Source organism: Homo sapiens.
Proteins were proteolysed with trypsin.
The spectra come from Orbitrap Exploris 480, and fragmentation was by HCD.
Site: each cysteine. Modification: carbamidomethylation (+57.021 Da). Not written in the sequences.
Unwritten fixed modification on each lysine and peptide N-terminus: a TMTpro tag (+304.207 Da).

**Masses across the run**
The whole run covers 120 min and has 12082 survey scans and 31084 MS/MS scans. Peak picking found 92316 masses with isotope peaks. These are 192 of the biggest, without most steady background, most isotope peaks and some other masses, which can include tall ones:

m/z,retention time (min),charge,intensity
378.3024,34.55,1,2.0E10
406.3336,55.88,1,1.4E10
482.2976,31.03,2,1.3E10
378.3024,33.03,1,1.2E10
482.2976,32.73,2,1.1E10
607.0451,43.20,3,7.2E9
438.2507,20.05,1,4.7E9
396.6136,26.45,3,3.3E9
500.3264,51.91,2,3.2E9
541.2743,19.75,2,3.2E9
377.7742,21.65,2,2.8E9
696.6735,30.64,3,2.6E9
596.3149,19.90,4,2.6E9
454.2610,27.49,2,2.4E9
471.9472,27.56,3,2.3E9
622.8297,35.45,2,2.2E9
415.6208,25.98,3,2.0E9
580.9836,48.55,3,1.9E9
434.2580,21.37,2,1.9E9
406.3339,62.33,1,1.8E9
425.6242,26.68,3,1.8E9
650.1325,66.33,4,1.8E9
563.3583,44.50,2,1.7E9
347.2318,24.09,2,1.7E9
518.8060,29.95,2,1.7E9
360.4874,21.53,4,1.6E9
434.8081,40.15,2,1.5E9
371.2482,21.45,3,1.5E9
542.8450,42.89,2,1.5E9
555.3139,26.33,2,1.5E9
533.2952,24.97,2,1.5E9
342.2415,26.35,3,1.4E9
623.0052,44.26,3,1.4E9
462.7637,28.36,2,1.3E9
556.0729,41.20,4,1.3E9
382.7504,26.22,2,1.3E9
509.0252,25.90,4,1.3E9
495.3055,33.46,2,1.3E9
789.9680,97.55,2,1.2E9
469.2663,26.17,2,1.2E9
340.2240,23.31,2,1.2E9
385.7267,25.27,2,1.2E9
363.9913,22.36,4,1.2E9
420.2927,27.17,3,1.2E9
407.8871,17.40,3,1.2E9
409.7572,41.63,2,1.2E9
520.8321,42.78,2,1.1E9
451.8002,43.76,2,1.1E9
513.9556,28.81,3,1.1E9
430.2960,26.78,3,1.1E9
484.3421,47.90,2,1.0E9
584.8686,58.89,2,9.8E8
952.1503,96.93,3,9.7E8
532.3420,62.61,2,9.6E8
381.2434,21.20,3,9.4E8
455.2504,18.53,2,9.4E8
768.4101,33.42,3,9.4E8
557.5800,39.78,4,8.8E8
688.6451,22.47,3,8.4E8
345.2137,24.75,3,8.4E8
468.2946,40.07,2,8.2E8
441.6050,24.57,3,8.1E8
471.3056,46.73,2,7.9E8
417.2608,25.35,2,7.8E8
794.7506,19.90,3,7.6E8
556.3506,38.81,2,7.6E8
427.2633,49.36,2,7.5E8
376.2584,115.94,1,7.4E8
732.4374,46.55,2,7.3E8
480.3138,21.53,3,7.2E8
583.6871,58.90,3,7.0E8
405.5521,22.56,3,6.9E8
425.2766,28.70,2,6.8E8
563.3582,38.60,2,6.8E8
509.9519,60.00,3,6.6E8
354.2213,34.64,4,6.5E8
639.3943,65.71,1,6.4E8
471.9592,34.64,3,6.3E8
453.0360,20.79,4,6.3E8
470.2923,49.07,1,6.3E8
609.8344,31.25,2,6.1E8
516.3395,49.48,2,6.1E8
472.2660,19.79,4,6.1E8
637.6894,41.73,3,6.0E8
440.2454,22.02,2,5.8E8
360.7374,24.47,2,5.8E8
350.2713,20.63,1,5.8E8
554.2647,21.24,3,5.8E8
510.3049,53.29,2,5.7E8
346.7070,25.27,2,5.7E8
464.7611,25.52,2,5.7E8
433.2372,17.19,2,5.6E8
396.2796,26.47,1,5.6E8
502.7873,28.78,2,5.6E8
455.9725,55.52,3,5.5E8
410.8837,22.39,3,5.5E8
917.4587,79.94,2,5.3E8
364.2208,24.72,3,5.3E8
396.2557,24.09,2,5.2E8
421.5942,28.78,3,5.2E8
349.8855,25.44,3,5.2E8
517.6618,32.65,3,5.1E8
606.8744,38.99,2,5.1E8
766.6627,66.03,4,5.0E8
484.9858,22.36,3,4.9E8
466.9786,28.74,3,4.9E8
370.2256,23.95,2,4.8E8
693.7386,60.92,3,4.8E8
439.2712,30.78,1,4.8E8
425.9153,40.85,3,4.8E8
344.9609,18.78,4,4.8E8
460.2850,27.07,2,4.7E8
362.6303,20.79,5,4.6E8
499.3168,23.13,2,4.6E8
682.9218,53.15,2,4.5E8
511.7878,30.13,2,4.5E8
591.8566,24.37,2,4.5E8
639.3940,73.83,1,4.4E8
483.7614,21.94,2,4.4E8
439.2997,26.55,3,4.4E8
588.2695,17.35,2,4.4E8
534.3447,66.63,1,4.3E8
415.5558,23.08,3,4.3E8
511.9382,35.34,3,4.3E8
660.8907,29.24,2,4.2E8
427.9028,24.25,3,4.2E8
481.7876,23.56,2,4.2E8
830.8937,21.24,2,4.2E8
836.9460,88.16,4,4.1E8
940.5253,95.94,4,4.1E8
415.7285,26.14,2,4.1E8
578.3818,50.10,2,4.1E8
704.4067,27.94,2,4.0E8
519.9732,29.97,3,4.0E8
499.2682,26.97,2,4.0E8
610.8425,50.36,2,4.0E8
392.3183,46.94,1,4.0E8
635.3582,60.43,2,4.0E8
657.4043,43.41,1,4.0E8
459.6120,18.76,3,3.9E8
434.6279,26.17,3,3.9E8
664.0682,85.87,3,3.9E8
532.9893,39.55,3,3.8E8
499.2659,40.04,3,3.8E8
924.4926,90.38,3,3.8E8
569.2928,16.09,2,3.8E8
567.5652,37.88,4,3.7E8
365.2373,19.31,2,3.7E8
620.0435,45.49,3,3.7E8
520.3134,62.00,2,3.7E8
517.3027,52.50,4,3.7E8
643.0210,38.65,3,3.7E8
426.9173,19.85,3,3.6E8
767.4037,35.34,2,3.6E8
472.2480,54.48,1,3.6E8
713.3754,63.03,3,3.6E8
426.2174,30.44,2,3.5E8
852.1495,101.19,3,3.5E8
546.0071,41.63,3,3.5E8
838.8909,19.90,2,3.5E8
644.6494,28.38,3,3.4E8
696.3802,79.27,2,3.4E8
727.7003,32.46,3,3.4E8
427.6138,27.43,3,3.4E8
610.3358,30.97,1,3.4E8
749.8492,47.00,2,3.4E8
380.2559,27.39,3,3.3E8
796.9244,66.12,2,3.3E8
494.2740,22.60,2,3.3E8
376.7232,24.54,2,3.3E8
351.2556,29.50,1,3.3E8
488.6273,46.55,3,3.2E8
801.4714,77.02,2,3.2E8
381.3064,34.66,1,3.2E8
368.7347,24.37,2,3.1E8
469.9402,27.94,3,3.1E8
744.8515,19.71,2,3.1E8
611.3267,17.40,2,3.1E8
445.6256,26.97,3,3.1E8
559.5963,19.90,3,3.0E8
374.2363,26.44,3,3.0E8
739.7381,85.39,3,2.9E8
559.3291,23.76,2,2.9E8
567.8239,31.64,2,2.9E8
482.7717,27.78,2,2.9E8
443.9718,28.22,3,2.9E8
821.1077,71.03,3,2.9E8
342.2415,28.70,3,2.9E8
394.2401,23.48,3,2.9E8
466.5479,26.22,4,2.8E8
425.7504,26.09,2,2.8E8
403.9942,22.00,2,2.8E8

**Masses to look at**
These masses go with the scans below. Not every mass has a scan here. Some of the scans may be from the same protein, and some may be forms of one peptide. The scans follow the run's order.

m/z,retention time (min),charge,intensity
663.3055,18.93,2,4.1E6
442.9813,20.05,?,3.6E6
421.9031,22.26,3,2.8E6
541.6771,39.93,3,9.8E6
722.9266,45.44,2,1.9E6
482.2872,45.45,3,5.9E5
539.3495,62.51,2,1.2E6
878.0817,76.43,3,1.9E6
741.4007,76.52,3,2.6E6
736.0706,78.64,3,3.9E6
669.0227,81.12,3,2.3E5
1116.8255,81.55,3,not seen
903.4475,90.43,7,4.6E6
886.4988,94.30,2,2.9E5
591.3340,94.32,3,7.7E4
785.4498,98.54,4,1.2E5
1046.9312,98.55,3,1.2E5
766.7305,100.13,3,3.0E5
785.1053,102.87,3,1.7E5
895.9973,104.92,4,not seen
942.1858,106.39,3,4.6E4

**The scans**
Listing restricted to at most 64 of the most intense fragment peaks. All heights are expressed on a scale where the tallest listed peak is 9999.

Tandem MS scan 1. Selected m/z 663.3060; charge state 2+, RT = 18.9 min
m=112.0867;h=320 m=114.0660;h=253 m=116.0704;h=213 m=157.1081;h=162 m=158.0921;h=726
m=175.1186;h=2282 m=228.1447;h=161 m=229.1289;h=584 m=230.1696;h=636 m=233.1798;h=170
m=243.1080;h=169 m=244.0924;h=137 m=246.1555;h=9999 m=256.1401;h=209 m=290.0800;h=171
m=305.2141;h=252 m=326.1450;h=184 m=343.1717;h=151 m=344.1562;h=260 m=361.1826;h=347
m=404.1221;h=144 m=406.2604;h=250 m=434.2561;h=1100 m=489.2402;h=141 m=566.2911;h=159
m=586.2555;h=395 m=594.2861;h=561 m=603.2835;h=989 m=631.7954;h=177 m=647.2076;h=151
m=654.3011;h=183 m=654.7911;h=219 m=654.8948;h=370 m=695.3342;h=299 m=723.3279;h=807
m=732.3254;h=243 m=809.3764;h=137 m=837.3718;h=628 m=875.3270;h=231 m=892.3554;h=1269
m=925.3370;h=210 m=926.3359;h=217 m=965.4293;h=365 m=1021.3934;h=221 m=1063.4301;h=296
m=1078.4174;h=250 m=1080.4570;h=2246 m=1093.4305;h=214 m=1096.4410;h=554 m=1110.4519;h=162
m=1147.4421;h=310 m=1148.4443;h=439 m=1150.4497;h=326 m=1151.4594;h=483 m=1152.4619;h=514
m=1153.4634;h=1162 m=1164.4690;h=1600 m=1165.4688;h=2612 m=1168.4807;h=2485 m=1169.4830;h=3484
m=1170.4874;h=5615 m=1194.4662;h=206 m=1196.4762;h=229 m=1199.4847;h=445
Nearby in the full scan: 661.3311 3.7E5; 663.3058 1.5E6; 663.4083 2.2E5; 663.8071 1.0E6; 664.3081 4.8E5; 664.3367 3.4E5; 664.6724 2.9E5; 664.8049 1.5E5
Identified fragments: y1 +R 175.1186 | y2 +A 246.1555 | y3 +D 361.1826 | y4 +Q 489.2402 | y5 +N 603.2835 | y6 +E 732.3254 | y7 +C 892.3554 | b1 +E 434.2561 | b2 +C 594.2861 | b3 +E 723.3279 | b4 +N 837.3718 | b5 +Q 965.4293 | b6 +D 1080.4570 | y1-H2O 157.1081 | y1-NH3 158.0921 | y2-H2O 228.1447 | y2-NH3 229.1289 | y3-H2O 343.1717 | y3-NH3 344.1562 | y5-NH3 586.2555 | y7-NH3 875.3270 | b6-NH3 1063.4301 | a1 406.2604 | a2 566.2911 | a3 695.3342 | a4 809.3764 | parent-H2O^2+ 654.3011 | parent-NH3^2+ 654.7911 | internal NQ 243.1080 | internal EN 244.0924 | internal CE 290.0800 | internal CEN 404.1221 | R-NH3 immonium 112.0867 | intact tag 305.2141
Possible sequences: {"ECENQDAR": "almost certain, 99%"}
From: Versican core protein (VCAN, P13611)

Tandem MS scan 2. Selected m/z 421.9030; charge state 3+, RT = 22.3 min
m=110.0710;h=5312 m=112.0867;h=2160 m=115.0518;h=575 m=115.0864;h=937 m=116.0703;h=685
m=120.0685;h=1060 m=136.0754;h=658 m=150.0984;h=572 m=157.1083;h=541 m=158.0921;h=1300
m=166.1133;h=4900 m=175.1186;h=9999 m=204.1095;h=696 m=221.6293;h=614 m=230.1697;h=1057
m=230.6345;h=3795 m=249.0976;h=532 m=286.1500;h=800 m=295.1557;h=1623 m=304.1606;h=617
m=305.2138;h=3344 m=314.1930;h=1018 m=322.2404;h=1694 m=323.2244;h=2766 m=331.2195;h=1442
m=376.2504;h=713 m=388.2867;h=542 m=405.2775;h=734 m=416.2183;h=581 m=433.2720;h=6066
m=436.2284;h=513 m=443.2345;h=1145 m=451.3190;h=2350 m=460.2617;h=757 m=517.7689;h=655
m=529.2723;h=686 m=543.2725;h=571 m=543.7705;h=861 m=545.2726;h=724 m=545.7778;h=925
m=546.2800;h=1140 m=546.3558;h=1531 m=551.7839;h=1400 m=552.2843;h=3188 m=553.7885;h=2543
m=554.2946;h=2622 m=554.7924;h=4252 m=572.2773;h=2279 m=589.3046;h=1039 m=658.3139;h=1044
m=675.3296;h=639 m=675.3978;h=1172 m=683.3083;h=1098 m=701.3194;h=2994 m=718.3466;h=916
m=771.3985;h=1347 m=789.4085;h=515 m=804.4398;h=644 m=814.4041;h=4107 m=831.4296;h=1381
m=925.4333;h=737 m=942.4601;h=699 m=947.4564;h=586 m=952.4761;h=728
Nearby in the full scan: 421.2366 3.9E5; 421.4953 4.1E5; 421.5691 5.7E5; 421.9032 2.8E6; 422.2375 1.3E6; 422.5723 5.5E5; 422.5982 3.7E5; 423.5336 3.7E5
Identified fragments: y1 +R 175.1186 | y2 +R 331.2195 | y2^2+ 166.1133 | y3 +E 460.2617 | y3^2+ 230.6345 | y4 +E 589.3046 | y4^2+ 295.1557 | y5 +E 718.3466 | y6 +L 831.4296 | y6^2+ 416.2183 | b1 +Q 433.2720 | b2 +L 546.3558 | b3 +E 675.3978 | b4 +E 804.4398 | y1-H2O 157.1083 | y1-NH3 158.0921 | y2-NH3 314.1930 | y3-NH3 443.2345 | y3-H2O^2+ 221.6293 | y4-NH3 572.2773 | y4-H2O^2+ 286.1500 | y5-NH3 701.3194 | y6-NH3 814.4041 | a1 405.2775 | R-NH3 immonium 112.0867 | intact tag 305.2138
Possible sequences: {"QLEEERR": "almost certain, 99%"}
From: CAP-Gly domain-containing linker protein 2 (CLIP2, Q9UDT6) (or a close relative)

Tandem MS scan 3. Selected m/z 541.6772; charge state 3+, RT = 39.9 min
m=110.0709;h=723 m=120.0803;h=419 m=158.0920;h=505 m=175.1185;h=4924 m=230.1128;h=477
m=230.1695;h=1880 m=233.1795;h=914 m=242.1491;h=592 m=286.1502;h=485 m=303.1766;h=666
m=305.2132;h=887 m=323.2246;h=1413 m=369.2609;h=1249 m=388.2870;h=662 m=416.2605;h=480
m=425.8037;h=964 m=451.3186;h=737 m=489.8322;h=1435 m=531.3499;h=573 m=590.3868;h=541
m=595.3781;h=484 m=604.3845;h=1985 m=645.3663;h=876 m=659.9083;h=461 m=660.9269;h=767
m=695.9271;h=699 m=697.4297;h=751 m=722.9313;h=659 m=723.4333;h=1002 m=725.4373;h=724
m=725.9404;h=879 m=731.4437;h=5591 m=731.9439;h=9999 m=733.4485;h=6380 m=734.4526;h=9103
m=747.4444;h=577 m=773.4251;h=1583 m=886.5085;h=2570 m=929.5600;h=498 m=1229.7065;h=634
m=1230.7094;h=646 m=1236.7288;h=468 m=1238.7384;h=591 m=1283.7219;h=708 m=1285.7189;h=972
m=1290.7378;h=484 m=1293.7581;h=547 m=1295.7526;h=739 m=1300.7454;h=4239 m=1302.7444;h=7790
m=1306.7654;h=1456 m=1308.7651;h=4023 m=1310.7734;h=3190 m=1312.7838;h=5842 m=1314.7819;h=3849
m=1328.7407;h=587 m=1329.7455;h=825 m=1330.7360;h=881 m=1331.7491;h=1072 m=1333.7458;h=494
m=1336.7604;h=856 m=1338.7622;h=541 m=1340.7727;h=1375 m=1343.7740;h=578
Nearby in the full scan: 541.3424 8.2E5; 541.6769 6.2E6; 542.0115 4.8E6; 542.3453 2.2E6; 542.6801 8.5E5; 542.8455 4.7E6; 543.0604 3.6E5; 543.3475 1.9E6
Identified fragments: y1 +R 175.1185 | y2 +Q 303.1766 | y3 +L 416.2605 | y5 +TQ 645.3663 | y6 +Q 773.4251 | y7 +I 886.5085 | b1^2+ +K 369.2609 | b2^2+ +I 425.8037 | b3^2+ +Q 489.8322 | b5^2+ +TQ 604.3845 | b6^2+ +L 660.9269 | y1-NH3 158.0920 | y2-NH3 286.1502 | b4-H2O^2+ 531.3499 | b5-H2O^2+ 595.3781 | intact tag 305.2132
Possible sequences: {"KIQTQLQR": "almost certain, 99%"}
From: Aminopeptidase N (ANPEP, P15144)

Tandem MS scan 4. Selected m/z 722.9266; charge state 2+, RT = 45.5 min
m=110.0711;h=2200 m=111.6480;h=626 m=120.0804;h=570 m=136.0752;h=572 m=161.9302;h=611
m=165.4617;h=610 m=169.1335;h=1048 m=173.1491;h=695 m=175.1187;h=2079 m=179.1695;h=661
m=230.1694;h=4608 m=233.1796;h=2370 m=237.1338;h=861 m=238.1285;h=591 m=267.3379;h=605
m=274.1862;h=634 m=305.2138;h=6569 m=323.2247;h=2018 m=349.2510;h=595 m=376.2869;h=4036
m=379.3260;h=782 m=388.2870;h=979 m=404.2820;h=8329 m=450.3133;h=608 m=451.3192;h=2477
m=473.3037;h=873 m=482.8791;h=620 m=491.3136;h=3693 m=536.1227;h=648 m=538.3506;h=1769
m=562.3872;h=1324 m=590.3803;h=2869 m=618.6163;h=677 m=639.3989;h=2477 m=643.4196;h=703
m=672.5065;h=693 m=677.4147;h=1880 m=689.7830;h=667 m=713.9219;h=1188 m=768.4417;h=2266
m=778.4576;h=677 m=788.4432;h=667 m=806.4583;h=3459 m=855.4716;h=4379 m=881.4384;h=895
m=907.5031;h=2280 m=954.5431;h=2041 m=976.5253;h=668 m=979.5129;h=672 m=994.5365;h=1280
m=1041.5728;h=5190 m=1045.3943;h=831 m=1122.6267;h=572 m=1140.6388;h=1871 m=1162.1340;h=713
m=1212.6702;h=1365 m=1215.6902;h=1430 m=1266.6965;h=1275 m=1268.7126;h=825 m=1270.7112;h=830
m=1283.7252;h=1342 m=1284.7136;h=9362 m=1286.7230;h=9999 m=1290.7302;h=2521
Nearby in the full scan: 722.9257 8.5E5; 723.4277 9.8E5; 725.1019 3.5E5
Identified fragments: y1 +K 451.3192 | y2 +S 538.3506 | y3 +T 639.3989 | y4 +Q(deam) 768.4417 | y5 +S 855.4716 | y6 +V 954.5431 | y7 +S 1041.5728 | b1 +V 404.2820 | b2 +S 491.3136 | b3 +V 590.3803 | b4 +S 677.4147 | b5 +Q(deam) 806.4583 | b6 +T 907.5031 | b7 +S 994.5365 | b2-H2O 473.3037 | b5-H2O 788.4432 | b7-H2O 976.5253 | a1 376.2869 | a3 562.3872 | a5 778.4576 | parent-H2O^2+ 713.9219 | intact tag 305.2138
Possible sequences: {"VSVSQ(deam)TSK": "almost certain, 99%"}
From: Coagulation factor IX (F9, P00740)

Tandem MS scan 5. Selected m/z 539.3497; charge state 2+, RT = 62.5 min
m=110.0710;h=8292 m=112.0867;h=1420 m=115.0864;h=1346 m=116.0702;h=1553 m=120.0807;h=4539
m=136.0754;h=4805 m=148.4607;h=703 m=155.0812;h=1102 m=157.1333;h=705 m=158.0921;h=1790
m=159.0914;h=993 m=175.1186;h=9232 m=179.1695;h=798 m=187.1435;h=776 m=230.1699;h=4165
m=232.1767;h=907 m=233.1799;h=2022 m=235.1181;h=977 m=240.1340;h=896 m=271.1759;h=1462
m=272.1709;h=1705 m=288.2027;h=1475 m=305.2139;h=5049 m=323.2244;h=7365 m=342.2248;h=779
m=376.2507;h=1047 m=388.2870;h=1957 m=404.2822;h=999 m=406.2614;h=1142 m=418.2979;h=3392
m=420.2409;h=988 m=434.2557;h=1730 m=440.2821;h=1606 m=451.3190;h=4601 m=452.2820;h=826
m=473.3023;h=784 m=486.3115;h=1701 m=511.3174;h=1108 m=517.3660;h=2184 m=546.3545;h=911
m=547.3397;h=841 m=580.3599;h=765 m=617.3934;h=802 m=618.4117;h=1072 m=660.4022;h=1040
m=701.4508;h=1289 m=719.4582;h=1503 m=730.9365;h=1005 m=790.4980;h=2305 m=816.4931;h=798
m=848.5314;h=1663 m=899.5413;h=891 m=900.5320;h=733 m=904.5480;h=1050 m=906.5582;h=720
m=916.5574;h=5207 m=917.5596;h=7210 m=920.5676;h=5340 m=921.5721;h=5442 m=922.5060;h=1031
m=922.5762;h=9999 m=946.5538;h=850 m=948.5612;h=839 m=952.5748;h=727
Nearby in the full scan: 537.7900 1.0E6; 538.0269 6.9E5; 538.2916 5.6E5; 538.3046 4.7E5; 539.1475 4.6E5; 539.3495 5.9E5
Identified fragments: y1 +R 175.1186 | y2 +L 288.2027 | y6 660.4022 | b1 +L 418.2979 | b2 +V 517.3660 | b3 +T 618.4117 | b4 +T 719.4582 | b5 +A 790.4980 | y1-NH3 158.0921 | y2-NH3 271.1759 | b4-H2O 701.4508 | R-NH3 immonium 112.0867 | intact tag 305.2139
Possible sequences: {"LVTTALR": "almost certain, 98%"}
From: Cell cycle progression protein 1 (CCPG1, Q9ULG6)

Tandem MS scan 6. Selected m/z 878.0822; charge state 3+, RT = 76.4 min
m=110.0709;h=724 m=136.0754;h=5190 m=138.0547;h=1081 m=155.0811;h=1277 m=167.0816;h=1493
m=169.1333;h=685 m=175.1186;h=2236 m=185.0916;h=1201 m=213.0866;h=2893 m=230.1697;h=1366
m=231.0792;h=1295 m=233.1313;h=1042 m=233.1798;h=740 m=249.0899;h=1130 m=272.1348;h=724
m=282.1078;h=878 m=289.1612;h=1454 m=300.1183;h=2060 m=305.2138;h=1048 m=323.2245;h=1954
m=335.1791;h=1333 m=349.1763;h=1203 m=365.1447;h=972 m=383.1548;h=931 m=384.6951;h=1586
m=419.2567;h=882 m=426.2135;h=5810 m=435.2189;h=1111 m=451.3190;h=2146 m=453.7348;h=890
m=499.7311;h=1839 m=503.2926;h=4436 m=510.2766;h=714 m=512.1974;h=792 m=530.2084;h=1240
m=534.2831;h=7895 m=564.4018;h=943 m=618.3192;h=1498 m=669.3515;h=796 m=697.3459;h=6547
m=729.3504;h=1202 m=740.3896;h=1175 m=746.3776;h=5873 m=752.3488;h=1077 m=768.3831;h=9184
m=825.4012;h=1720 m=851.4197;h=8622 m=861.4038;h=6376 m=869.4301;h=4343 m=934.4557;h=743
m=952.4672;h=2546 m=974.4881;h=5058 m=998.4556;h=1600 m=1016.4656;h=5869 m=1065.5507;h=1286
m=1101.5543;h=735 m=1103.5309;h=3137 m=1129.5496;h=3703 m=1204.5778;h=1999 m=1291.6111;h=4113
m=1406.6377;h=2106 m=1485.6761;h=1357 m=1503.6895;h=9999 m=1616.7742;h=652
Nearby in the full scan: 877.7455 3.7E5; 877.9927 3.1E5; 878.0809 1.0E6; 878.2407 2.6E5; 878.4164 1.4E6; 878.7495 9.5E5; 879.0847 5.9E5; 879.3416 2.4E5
Identified fragments: y1 +R 175.1186 | y2 +N 289.1612 | y4 +TI 503.2926 | y5 +D 618.3192 | y6 +Q 746.3776 | y7 +D 861.4038 | y8 +I 974.4881 | y9 +E 1103.5309 | y10 +T 1204.5778 | y11 +S 1291.6111 | y12 +D 1406.6377 | y13 +P 1503.6895 | y13^2+ 752.3488 | y14 +L 1616.7742 | b1 +N 419.2567 | b2 +D 534.2831 | b3 +Y 697.3459 | b4 +A 768.3831 | b5 +T 869.4301 | b6 +M(ox) 1016.4656 | b7 +L 1129.5496 | y2-NH3 272.1348 | y6-NH3 729.3504 | y13-H2O 1485.6761 | b5-H2O 851.4197 | b6-CH4SO 952.4672 | b6-H2O 998.4556 | b7-CH4SO 1065.5507 | a3 669.3515 | a4 740.3896 | a7 1101.5543 | internal PD-CO 185.0916 | internal PD 213.0866 | internal TM(ox)-H2O 231.0792 | internal TM(ox) 249.0899 | internal PDS-H2O 282.1078 | internal PDS 300.1183 | internal PDSTE 530.2084 | Y immonium 136.0754 | intact tag 305.2138
Possible sequences: {"NDYATM(ox)LPDSTEIDQDTINR": "almost certain, 99%"}
From: Collagen alpha-2(VI) chain (COL6A2, P12110)

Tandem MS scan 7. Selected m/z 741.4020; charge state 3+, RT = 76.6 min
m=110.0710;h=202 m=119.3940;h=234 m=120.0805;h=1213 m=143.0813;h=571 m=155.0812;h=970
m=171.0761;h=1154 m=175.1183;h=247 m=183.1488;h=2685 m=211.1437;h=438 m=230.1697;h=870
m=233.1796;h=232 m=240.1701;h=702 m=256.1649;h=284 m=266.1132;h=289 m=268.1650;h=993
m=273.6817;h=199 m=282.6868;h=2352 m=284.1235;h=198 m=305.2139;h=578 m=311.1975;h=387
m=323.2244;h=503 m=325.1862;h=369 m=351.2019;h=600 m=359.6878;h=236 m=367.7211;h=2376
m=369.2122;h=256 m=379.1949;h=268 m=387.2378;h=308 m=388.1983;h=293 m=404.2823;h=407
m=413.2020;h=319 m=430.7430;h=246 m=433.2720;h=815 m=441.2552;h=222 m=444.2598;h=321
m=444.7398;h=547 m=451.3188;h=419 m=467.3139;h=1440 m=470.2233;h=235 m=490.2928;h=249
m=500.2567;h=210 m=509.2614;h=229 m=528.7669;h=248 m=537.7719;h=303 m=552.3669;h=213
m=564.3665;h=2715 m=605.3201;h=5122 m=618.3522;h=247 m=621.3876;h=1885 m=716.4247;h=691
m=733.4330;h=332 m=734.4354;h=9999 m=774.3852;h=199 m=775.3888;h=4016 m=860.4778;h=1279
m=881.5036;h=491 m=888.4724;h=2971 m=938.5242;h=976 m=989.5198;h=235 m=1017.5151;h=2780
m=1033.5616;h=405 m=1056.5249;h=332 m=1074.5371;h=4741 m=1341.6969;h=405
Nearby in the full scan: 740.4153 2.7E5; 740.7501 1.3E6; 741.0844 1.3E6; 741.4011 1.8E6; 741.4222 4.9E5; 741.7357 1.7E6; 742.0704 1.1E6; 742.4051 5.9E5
Identified fragments: y1 +K 451.3188 | y2 +P(ox) 564.3665 | y2^2+ 282.6868 | y3 +G 621.3876 | y3^2+ 311.1975 | y4 +P(ox) 734.4354 | y4^2+ 367.7211 | y5 +F 881.5036 | y5^2+ 441.2552 | y6 +G 938.5242 | b1 +Q 433.2720 | b2 +G 490.2928 | b3 +D 605.3201 | b5 +P(ox)G 775.3888 | b6 +I 888.4724 | b7 +E 1017.5151 | b8 +G 1074.5371 | b11 +PIG 1341.6969 | y4-H2O 716.4247 | b8-H2O 1056.5249 | a6 860.4778 | a7 989.5198 | internal P(ox)G-CO 143.0813 | internal GP 155.0812 | internal P(ox)G 171.0761 | internal PI-CO 183.1488 | internal PI 211.1437 | internal EGP-H2O 266.1132 | internal GPI 268.1650 | internal EGP 284.1235 | internal GPIG 325.1862 | internal P(ox)GIE 413.2020 | internal P(ox)GIEG 470.2233 | F immonium 120.0805 | intact tag 305.2139
Possible sequences: {"QGDP(ox)GIEGPIGFP(ox)GP(ox)K": "more likely than not, 75%", "something unlisted": "less likely, 25%"}
From: Collagen alpha-2(VI) chain (COL6A2, P12110), if the peptide is right

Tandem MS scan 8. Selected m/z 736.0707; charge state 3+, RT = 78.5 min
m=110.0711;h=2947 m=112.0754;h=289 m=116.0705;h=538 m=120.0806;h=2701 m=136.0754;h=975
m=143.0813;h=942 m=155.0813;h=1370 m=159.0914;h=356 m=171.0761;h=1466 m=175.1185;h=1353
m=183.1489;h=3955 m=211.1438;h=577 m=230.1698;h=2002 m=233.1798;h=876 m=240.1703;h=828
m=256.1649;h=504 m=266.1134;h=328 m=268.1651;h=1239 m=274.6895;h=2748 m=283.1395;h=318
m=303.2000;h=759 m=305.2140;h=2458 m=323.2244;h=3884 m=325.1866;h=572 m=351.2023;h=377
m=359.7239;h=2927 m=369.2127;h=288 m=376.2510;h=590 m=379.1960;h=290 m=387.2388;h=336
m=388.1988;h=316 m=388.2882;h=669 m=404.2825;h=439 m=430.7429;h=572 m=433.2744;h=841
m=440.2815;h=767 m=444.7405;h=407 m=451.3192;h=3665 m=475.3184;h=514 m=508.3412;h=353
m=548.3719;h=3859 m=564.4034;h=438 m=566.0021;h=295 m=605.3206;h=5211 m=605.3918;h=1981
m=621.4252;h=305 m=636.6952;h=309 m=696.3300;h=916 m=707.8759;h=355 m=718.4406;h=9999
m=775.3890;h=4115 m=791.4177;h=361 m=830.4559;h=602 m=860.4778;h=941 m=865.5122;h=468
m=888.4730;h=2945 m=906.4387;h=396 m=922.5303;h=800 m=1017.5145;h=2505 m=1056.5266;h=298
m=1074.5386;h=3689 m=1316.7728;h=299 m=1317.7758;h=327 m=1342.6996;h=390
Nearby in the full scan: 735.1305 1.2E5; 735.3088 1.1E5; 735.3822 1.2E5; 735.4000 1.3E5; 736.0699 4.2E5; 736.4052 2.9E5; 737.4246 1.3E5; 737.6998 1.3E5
Identified fragments: y1 +K 451.3192 | y2 +P 548.3719 | y2^2+ 274.6895 | y3 +G 605.3918 | y3^2+ 303.2000 | y4 +P(ox) 718.4406 | y4^2+ 359.7239 | y5 +F 865.5122 | y6 +G 922.5303 | b1 +Q 433.2744 | b3 +GD 605.3206 | b5 +P(ox)G 775.3890 | b6 +I 888.4730 | b7 +E 1017.5145 | b8 +G 1074.5386 | b8-H2O 1056.5266 | a6 860.4778 | internal P(ox)G-CO 143.0813 | internal GP 155.0813 | internal P(ox)G 171.0761 | internal PI-CO 183.1489 | internal PI 211.1438 | internal GPI 268.1651 | internal GPIG 325.1866 | F immonium 120.0806 | intact tag 305.2140
Possible sequences: {"QGDP(ox)GIEGPIGFP(ox)GPK": "more likely than not, 75%", "something unlisted": "less likely, 25%"}
From: Collagen alpha-2(VI) chain (COL6A2, P12110), if the peptide is right

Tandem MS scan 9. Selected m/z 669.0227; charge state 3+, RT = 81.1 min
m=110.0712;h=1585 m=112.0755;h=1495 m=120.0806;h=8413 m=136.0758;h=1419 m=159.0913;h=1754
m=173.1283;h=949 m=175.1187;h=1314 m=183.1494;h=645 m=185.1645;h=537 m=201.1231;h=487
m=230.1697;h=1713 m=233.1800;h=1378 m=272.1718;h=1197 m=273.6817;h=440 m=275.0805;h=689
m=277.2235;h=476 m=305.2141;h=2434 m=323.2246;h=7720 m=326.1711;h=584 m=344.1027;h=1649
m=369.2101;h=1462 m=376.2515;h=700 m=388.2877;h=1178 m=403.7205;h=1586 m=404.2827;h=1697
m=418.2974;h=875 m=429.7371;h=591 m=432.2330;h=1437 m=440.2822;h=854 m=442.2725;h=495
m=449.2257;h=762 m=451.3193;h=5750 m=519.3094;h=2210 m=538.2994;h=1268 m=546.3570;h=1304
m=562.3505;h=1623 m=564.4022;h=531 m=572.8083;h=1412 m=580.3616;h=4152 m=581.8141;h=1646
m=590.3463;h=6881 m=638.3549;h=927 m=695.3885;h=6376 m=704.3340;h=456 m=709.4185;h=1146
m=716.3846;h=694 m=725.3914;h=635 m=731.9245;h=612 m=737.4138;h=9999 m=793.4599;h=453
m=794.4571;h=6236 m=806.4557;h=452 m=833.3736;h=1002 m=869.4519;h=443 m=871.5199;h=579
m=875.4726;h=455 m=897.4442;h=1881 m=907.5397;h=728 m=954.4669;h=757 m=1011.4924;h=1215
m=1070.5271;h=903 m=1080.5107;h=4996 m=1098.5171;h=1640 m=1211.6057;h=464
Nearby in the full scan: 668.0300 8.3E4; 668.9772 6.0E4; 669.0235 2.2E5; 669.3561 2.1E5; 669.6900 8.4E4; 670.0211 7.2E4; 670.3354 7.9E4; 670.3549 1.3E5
Identified fragments: y1 +K 451.3193 | y2 +E 580.3616 | y3 +N(deam) 695.3885 | y4 +V 794.4571 | y5 +I 907.5397 | b1 +V 404.2827 | b2 +D 519.3094 | b3 +A 590.3463 | b4 +F 737.4138 | b5 +C 897.4442 | b6 +G 954.4669 | b7 +G 1011.4924 | b8 +S 1098.5171 | b9 +I 1211.6057 | b8-H2O 1080.5107 | a3 562.3505 | a4 709.4185 | a5 869.4519 | a8 1070.5271 | internal SI-CO 173.1283 | internal SI 201.1231 | internal CGG 275.0805 | F immonium 120.0806 | intact tag 305.2141
Possible sequences: {"VDAFCGGSIVN(deam)EK": "almost certain, 99%"}
From: Coagulation factor IX (F9, P00740)

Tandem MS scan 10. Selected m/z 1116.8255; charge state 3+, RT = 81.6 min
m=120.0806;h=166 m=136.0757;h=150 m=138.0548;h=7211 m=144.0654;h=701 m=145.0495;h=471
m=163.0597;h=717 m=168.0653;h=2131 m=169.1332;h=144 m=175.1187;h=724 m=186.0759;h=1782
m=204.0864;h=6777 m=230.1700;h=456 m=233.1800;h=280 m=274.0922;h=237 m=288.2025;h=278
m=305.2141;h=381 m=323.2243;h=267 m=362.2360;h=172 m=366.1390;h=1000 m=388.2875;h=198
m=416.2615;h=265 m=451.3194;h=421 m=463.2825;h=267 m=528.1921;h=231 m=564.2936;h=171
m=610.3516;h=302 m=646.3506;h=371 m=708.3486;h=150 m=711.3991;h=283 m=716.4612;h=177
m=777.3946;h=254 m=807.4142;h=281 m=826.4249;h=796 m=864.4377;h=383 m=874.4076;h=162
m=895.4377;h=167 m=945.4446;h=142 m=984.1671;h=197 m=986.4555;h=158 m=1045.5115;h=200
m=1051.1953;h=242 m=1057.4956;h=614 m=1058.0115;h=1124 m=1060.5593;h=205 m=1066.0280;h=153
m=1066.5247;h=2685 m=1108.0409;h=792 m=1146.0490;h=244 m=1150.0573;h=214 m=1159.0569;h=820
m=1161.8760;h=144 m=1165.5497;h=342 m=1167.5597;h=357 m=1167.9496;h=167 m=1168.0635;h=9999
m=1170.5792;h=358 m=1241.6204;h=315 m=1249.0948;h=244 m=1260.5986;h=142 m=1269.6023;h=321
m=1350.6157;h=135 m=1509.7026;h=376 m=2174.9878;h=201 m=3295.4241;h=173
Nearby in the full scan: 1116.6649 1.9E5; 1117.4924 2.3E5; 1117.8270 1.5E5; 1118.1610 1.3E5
Identified fragments: y1 +R 175.1187 | y2 +I 288.2025 | y3 +Q 416.2615 | y5 +TE 646.3506 | y6 +M 777.3946 | b1 +G 362.2360 | b2 +T 463.2825 | b3 +F 610.3516 | b4 +T 711.3991 | b5 +D 826.4249 | b6 +C 986.4555 | b7 +A 1057.4956 | b8 +L 1170.5792 | b9 +A 1241.6204 | y7-NH3 874.4076 | y8-NH3 945.4446 | ox HexNAc fragment 138.0548 | ox HexNAc fragment 144.0654 | ox HexNAc-2H2O 168.0653 | ox HexNAc-H2O 186.0759 | ox HexNAc 204.0864 | ox HexHexNAc 366.1390 | ox Hex2HexNAc 528.1921 | Y0^2+ 1066.5247 | Y1^2+ 1168.0635 | Y2^2+ 1269.6023 | F immonium 120.0806 | intact tag 305.2141
Possible sequences: {"GTFTDCALANMTEQIR plus an N-glycan near 1216 Da; its composition is open": "highly likely, 90%"}
From: Collagen alpha-2(VI) chain (COL6A2, P12110)

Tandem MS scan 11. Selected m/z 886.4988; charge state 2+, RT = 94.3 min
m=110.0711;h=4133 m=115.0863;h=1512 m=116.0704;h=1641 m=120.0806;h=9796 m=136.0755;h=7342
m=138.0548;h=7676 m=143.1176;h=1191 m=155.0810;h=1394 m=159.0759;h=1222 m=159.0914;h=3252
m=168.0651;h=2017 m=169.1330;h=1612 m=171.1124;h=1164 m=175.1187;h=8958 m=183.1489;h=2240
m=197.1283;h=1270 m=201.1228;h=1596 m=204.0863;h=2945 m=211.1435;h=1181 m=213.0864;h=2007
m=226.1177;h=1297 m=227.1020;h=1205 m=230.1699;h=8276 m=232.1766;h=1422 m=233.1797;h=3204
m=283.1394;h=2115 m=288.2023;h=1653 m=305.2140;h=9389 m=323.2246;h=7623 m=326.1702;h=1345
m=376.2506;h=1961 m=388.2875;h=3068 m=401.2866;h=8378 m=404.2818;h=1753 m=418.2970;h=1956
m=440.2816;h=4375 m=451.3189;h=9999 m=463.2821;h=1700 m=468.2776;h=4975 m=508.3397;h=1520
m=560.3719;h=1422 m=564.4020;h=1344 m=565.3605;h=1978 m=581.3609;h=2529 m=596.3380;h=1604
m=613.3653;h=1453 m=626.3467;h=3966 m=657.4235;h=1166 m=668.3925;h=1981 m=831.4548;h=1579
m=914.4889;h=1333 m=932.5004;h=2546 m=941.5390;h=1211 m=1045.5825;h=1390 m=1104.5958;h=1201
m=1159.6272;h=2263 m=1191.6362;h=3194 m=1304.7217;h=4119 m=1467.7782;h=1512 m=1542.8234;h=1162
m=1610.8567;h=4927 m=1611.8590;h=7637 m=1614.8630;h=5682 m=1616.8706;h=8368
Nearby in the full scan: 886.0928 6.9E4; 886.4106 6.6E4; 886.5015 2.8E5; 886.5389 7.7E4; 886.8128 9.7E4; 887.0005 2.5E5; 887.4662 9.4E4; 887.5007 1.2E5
Identified fragments: y1 +R 175.1187 | y2 +I 288.2023 | y3 +L 401.2866 | y5 +PD 613.3653 | y8 +TLN 941.5390 | y9 +Y 1104.5958 | y10 +S 1191.6362 | y11 +L 1304.7217 | b1 +Y 468.2776 | b2 +L 581.3609 | b3 +S 668.3925 | b4 +Y 831.4548 | b5 +T 932.5004 | b6 +L 1045.5825 | b7 +N 1159.6272 | y5-NH3 596.3380 | b5-H2O 914.4889 | b10-NH3 1467.7782 | a1 440.2816 | internal PDL 326.1702 | Y immonium 136.0755 | intact tag 305.2140
Possible sequences: {"YLSYTLNPDLIR": "almost certain, 99%"}
From: Aminopeptidase N (ANPEP, P15144)

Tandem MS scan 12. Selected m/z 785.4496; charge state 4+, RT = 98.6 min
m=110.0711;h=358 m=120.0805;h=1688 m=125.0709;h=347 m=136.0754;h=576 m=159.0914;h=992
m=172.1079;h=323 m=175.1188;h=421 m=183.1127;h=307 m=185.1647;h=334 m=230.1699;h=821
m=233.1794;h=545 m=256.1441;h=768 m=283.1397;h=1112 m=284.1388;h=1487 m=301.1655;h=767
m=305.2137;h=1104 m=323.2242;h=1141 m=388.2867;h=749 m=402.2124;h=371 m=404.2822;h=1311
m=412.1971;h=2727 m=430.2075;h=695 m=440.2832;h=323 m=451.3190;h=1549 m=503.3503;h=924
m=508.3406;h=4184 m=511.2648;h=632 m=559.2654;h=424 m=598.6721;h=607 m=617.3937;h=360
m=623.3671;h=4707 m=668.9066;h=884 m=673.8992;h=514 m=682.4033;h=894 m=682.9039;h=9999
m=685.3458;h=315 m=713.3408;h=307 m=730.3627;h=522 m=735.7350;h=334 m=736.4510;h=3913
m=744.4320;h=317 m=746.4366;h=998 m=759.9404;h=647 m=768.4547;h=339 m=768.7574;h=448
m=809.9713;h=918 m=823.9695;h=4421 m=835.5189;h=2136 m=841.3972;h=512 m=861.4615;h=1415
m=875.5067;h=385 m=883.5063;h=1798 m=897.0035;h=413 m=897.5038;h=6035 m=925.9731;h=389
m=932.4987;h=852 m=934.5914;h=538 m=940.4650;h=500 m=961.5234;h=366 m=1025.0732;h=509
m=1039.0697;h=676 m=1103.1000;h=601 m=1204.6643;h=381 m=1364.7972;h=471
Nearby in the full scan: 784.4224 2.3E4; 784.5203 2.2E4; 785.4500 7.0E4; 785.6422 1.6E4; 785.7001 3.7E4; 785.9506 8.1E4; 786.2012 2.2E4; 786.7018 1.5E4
Identified fragments: y1 +K 451.3190 | y2 +G 508.3406 | y3 +N(deam) 623.3671 | y4 +L 736.4510 | y5 +V 835.5189 | y6 +V 934.5914 | b1 +V 404.2822 | b2 +V 503.3503 | b4 +GG 617.3937 | b5 +E 746.4366 | b6 +D 861.4615 | b7 +A 932.4987 | b8 +K 1364.7972 | b8^2+ 682.9039 | b10^2+ +PG 759.9404 | b11^2+ +Q 823.9695 | b12^2+ +F 897.5038 | b14^2+ +PW 1039.0697 | b15^2+ +Q 1103.1000 | b8-H2O^2+ 673.8992 | internal PW-CO 256.1441 | internal PGQ 283.1397 | internal PW 284.1388 | internal PWQ 412.1971 | internal PGQF 430.2075 | internal QVVL 440.2832 | internal PWQV 511.2648 | internal QFPW 559.2654 | internal PGQFPW 713.3408 | F immonium 120.0805 | W immonium 159.0914 | intact tag 305.2137
Possible sequences: {"VVGGEDAKPGQFPWQVVLN(deam)GK": "almost certain, 99%"}
From: Coagulation factor IX (F9, P00740)

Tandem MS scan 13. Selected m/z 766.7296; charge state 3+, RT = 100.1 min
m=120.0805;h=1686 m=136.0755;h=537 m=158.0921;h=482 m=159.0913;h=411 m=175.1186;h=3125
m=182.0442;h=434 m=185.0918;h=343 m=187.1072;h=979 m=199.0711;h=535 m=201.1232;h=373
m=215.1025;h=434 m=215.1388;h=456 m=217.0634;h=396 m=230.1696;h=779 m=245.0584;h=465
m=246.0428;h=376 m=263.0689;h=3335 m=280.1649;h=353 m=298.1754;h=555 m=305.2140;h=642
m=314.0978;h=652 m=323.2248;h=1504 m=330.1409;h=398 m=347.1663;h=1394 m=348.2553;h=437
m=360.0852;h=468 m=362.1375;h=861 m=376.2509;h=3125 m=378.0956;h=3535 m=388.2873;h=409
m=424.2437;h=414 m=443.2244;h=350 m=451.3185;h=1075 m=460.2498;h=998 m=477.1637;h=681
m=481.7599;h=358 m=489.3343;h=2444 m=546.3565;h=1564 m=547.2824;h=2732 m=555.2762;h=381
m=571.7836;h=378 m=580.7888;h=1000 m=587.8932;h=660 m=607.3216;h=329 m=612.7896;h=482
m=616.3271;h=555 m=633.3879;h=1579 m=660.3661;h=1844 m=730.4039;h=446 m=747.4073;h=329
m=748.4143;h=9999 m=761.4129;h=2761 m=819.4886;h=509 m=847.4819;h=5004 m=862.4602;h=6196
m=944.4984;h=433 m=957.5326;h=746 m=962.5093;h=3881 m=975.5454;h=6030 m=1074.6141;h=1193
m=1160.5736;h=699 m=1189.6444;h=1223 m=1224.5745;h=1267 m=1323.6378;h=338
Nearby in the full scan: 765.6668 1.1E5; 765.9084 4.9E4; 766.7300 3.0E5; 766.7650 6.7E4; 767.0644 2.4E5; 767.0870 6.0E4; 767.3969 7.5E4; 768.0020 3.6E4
Identified fragments: y1 +R 175.1186 | y3 +GD 347.1663 | y4 +L 460.2498 | y5 +S 547.2824 | y6 +L 660.3661 | y7 +T 761.4129 | y8 +T 862.4602 | y9 +L 975.5454 | y10 +V 1074.6141 | y11 +D 1189.6444 | b1 +A 376.2509 | b2 +L 489.3343 | b3 +G 546.3565 | b4 +S 633.3879 | b5 +D 748.4143 | b6 +V 847.4819 | b7 +D 962.5093 | b9 +M(ox)D 1224.5745 | b10 +V 1323.6378 | y1-NH3 158.0921 | y3-NH3 330.1409 | y4-NH3 443.2244 | y9-H2O 957.5326 | b5-H2O 730.4039 | b7-H2O 944.4984 | b9-CH4SO 1160.5736 | a1 348.2553 | a6 819.4886 | internal DV-CO 187.1072 | internal LS 201.1232 | internal DV 215.1025 | internal LT 215.1388 | internal DM(ox) 263.0689 | internal VDM(ox) 362.1375 | internal DM(ox)D 378.0956 | internal DVDM(ox) 477.1637 | intact tag 305.2140
Possible sequences: {"ALGSDVDM(ox)DVLTTLSLGDR": "almost certain, 99%"}
From: Collagen alpha-2(VI) chain (COL6A2, P12110)

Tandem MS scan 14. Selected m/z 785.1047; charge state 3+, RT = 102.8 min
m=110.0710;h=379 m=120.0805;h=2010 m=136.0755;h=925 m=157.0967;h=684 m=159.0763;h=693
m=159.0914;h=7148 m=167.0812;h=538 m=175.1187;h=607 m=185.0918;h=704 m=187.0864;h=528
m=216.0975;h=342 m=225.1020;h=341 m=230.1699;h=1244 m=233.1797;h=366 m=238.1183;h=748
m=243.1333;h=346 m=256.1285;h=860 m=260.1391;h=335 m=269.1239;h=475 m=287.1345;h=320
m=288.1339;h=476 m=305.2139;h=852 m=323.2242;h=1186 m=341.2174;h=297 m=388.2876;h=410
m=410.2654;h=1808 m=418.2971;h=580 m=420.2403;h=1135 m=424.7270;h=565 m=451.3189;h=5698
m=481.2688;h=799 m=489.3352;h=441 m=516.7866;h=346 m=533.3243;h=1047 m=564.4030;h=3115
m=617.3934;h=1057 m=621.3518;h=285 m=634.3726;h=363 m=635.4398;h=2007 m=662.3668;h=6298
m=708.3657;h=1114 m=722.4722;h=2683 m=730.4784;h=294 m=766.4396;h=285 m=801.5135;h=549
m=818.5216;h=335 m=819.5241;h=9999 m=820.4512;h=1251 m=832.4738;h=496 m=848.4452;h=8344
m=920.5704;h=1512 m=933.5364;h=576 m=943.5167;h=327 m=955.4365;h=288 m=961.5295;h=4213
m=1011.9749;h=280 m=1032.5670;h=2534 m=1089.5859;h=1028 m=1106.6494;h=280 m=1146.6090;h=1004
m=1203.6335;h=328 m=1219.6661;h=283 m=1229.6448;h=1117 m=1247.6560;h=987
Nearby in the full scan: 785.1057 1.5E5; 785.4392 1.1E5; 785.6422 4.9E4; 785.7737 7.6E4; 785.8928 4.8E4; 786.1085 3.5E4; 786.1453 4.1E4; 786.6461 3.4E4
Identified fragments: y1 +K 451.3189 | y2 +L 564.4030 | y3 +A 635.4398 | y4 +S 722.4722 | y5 +P 819.5241 | y5^2+ 410.2654 | y6 +T 920.5704 | y7 +W 1106.6494 | b1 +N(deam) 420.2403 | b2 +L 533.3243 | b3 +E 662.3668 | b4 +W 848.4452 | b5 +I 961.5295 | b6 +A 1032.5670 | b7 +G 1089.5859 | b8 +G 1146.6090 | b9 +T 1247.6560 | y5-H2O 801.5135 | b5-H2O 943.5167 | b9-H2O 1229.6448 | a3 634.3726 | a4 820.4512 | a5 933.5364 | a9 1219.6661 | internal PS-CO 157.0967 | internal GT 159.0763 | internal PS-H2O 167.0812 | internal PS 185.0918 | internal GGT 216.0975 | internal PSA-H2O 238.1183 | internal LE 243.1333 | internal PSA 256.1285 | internal TW-CO 260.1391 | internal AGGT 287.1345 | internal TW 288.1339 | W immonium 159.0914 | intact tag 305.2139
Possible sequences: {"N(deam)LEWIAGGTWTPSALK": "almost certain, 99%"}
From: Collagen alpha-2(VI) chain (COL6A2, P12110)

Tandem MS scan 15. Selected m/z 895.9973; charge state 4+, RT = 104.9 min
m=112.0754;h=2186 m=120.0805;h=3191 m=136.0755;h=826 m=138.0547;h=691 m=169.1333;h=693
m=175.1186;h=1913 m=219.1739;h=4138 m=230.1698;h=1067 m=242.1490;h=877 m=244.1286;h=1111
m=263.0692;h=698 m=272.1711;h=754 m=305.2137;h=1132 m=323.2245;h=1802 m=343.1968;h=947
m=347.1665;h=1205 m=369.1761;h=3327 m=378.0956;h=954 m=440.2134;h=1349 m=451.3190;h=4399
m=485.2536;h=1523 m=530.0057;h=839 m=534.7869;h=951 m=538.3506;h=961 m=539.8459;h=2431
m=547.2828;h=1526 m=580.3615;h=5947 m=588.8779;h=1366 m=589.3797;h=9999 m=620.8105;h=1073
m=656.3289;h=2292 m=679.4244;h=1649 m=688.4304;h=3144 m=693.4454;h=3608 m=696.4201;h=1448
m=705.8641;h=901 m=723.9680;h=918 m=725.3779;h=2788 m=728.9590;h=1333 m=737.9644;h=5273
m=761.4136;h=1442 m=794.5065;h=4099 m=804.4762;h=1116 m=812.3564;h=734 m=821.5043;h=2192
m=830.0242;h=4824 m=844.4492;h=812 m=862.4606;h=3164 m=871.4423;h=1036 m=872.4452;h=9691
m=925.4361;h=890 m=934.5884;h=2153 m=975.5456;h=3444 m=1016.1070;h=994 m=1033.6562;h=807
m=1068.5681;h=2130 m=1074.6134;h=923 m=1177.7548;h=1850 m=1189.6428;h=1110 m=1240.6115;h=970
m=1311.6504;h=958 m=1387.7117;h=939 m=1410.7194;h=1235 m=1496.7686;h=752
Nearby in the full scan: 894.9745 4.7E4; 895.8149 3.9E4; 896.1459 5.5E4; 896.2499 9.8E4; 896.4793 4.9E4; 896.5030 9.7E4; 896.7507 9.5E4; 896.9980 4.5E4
Relative to scan 13, this peptide measures about 1282.79 Da heavier. Recurring here: scan 13's y1, y3, y5, y7, y8, y9, y10 and y11.
Identified fragments: y1 +R 175.1186 | y3 +GD 347.1665 | y5 +SL 547.2828 | y7 +TL 761.4136 | y8 +T 862.4606 | y9 +L 975.5456 | y10 +V 1074.6134 | y11 +D 1189.6428 | b4^2+ 539.8459 | b5 +V 1177.7548 | b5^2+ 589.3797 | b7^2+ +PT 688.4304 | b8^2+ +V 737.9644 | b9^2+ +L 794.5065 | b10^2+ +A 830.0242 | b14^2+ 1016.1070 | y8-H2O 844.4492 | y13-CH4SO 1387.7117 | b7-H2O^2+ 679.4244 | b8-H2O^2+ 728.9590 | b10-NH3^2+ 821.5043 | internal ALG 242.1490 | internal DM(ox) 263.0692 | internal DM(ox)D 378.0956 | intact tag 305.2137
Possible sequences: {"KQNVVPTVLALGSDVDM(ox)DVLTTLSLGDR": "almost certain, 99%"}
From: Collagen alpha-2(VI) chain (COL6A2, P12110)

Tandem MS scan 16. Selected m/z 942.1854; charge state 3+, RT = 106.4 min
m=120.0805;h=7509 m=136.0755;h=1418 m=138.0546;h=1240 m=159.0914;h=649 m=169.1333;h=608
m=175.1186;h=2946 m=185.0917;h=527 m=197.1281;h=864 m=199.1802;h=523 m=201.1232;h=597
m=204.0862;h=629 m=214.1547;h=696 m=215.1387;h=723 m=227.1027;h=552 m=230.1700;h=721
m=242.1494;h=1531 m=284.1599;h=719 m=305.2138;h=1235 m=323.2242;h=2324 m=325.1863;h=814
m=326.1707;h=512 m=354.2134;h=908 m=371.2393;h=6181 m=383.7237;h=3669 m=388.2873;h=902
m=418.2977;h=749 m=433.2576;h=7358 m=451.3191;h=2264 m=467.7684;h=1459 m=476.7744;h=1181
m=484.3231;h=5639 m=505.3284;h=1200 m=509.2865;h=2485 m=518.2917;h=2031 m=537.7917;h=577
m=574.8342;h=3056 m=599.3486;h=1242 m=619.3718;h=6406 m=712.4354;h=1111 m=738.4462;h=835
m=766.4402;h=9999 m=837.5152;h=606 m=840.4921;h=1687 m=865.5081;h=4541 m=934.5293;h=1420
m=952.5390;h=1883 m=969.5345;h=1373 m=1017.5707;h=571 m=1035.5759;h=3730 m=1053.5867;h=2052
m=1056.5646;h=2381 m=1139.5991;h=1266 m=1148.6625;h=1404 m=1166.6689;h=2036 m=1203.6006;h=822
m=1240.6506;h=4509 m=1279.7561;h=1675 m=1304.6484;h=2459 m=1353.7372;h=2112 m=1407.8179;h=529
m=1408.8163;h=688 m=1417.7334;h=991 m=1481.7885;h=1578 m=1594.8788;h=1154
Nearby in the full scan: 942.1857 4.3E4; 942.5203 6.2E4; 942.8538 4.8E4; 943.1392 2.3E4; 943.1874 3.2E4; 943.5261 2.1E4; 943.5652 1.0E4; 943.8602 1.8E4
Identified fragments: y1 +R 175.1186 | y3 +PV 371.2393 | y4 +L 484.3231 | y5 +D 599.3486 | y6 +L 712.4354 | y7 +Q 840.4921 | y8 +E 969.5345 | y9 +S 1056.5646 | y10 +M(ox) 1203.6006 | y11 +T 1304.6484 | y12 +I 1417.7334 | b2 +SL 505.3284 | b3 +N 619.3718 | b4 +F 766.4402 | b5 +V 865.5081 | b6 +S 952.5390 | b7 +T 1053.5867 | b8 +L 1166.6689 | b9 +L 1279.7561 | b10 +Q 1407.8179 | y3-NH3 354.2134 | y10-CH4SO 1139.5991 | y11-CH4SO 1240.6506 | y12-CH4SO 1353.7372 | y13-CH4SO 1481.7885 | y14-CH4SO 1594.8788 | b6-H2O 934.5293 | b7-H2O 1035.5759 | b8-H2O 1148.6625 | a4 738.4462 | a5 837.5152 | internal PV-CO 169.1333 | internal PV 197.1281 | internal LQ-CO 214.1547 | internal TL 215.1387 | internal LQ 242.1494 | internal DLP 326.1707 | F immonium 120.0805 | intact tag 305.2138 | b10 isotope 1408.8163
Possible sequences: {"SLNFVSTLLQITM(ox)SEQLDLPVR": "almost certain, 99%"}
From: Importin-7 (IPO7, O95373)

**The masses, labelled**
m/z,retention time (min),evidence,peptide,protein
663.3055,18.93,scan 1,ECENQDAR,VCAN
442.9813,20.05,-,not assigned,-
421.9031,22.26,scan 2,QLEEERR,CLIP2 (or a close relative)
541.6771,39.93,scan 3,KIQTQLQR,ANPEP
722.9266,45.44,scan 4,VSVSQ(deam)TSK,F9
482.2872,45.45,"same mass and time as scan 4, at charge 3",VSVSQ(deam)TSK,F9
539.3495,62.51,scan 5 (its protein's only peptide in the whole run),LVTTALR,CCPG1 (rests on one peptide)
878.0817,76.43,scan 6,NDYATM(ox)LPDSTEIDQDTINR,COL6A2
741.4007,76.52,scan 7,QGDP(ox)GIEGPIGFP(ox)GP(ox)K (uncertain),"COL6A2, if the peptide is right"
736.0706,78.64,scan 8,QGDP(ox)GIEGPIGFP(ox)GPK (uncertain),"COL6A2, if the peptide is right"
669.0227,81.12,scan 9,VDAFCGGSIVN(deam)EK,F9
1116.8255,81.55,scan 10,GTFTDCALANMTEQIR plus an N-glycan near 1216 Da; its composition is open,COL6A2
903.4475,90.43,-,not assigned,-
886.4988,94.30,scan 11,YLSYTLNPDLIR,ANPEP
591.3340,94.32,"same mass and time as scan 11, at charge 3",YLSYTLNPDLIR,ANPEP
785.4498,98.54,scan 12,VVGGEDAKPGQFPWQVVLN(deam)GK,F9
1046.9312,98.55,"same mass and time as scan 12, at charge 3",VVGGEDAKPGQFPWQVVLN(deam)GK,F9
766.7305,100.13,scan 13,ALGSDVDM(ox)DVLTTLSLGDR,COL6A2
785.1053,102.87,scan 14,N(deam)LEWIAGGTWTPSALK,COL6A2
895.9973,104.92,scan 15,KQNVVPTVLALGSDVDM(ox)DVLTTLSLGDR,COL6A2
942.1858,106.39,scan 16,SLNFVSTLLQITM(ox)SEQLDLPVR,IPO7

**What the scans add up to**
- Scans 3 and 11: 2 peptides of Aminopeptidase N (ANPEP, P15144). These scans cover residues 641-648 and 844-855 of its 967 residues.
- Scans 4, 9 and 12: 3 peptides of Coagulation factor IX (F9, P00740). These scans cover residues 181-188 and 227-260 of its 461 residues.
- Scans 6, 10, 13, 14 and 15: 5 peptides of Collagen alpha-2(VI) chain (COL6A2, P12110). These scans cover residues 131-146, 214-233, 693-708 and 966-993 of its 1019 residues. Scans 7 and 8 may belong here too.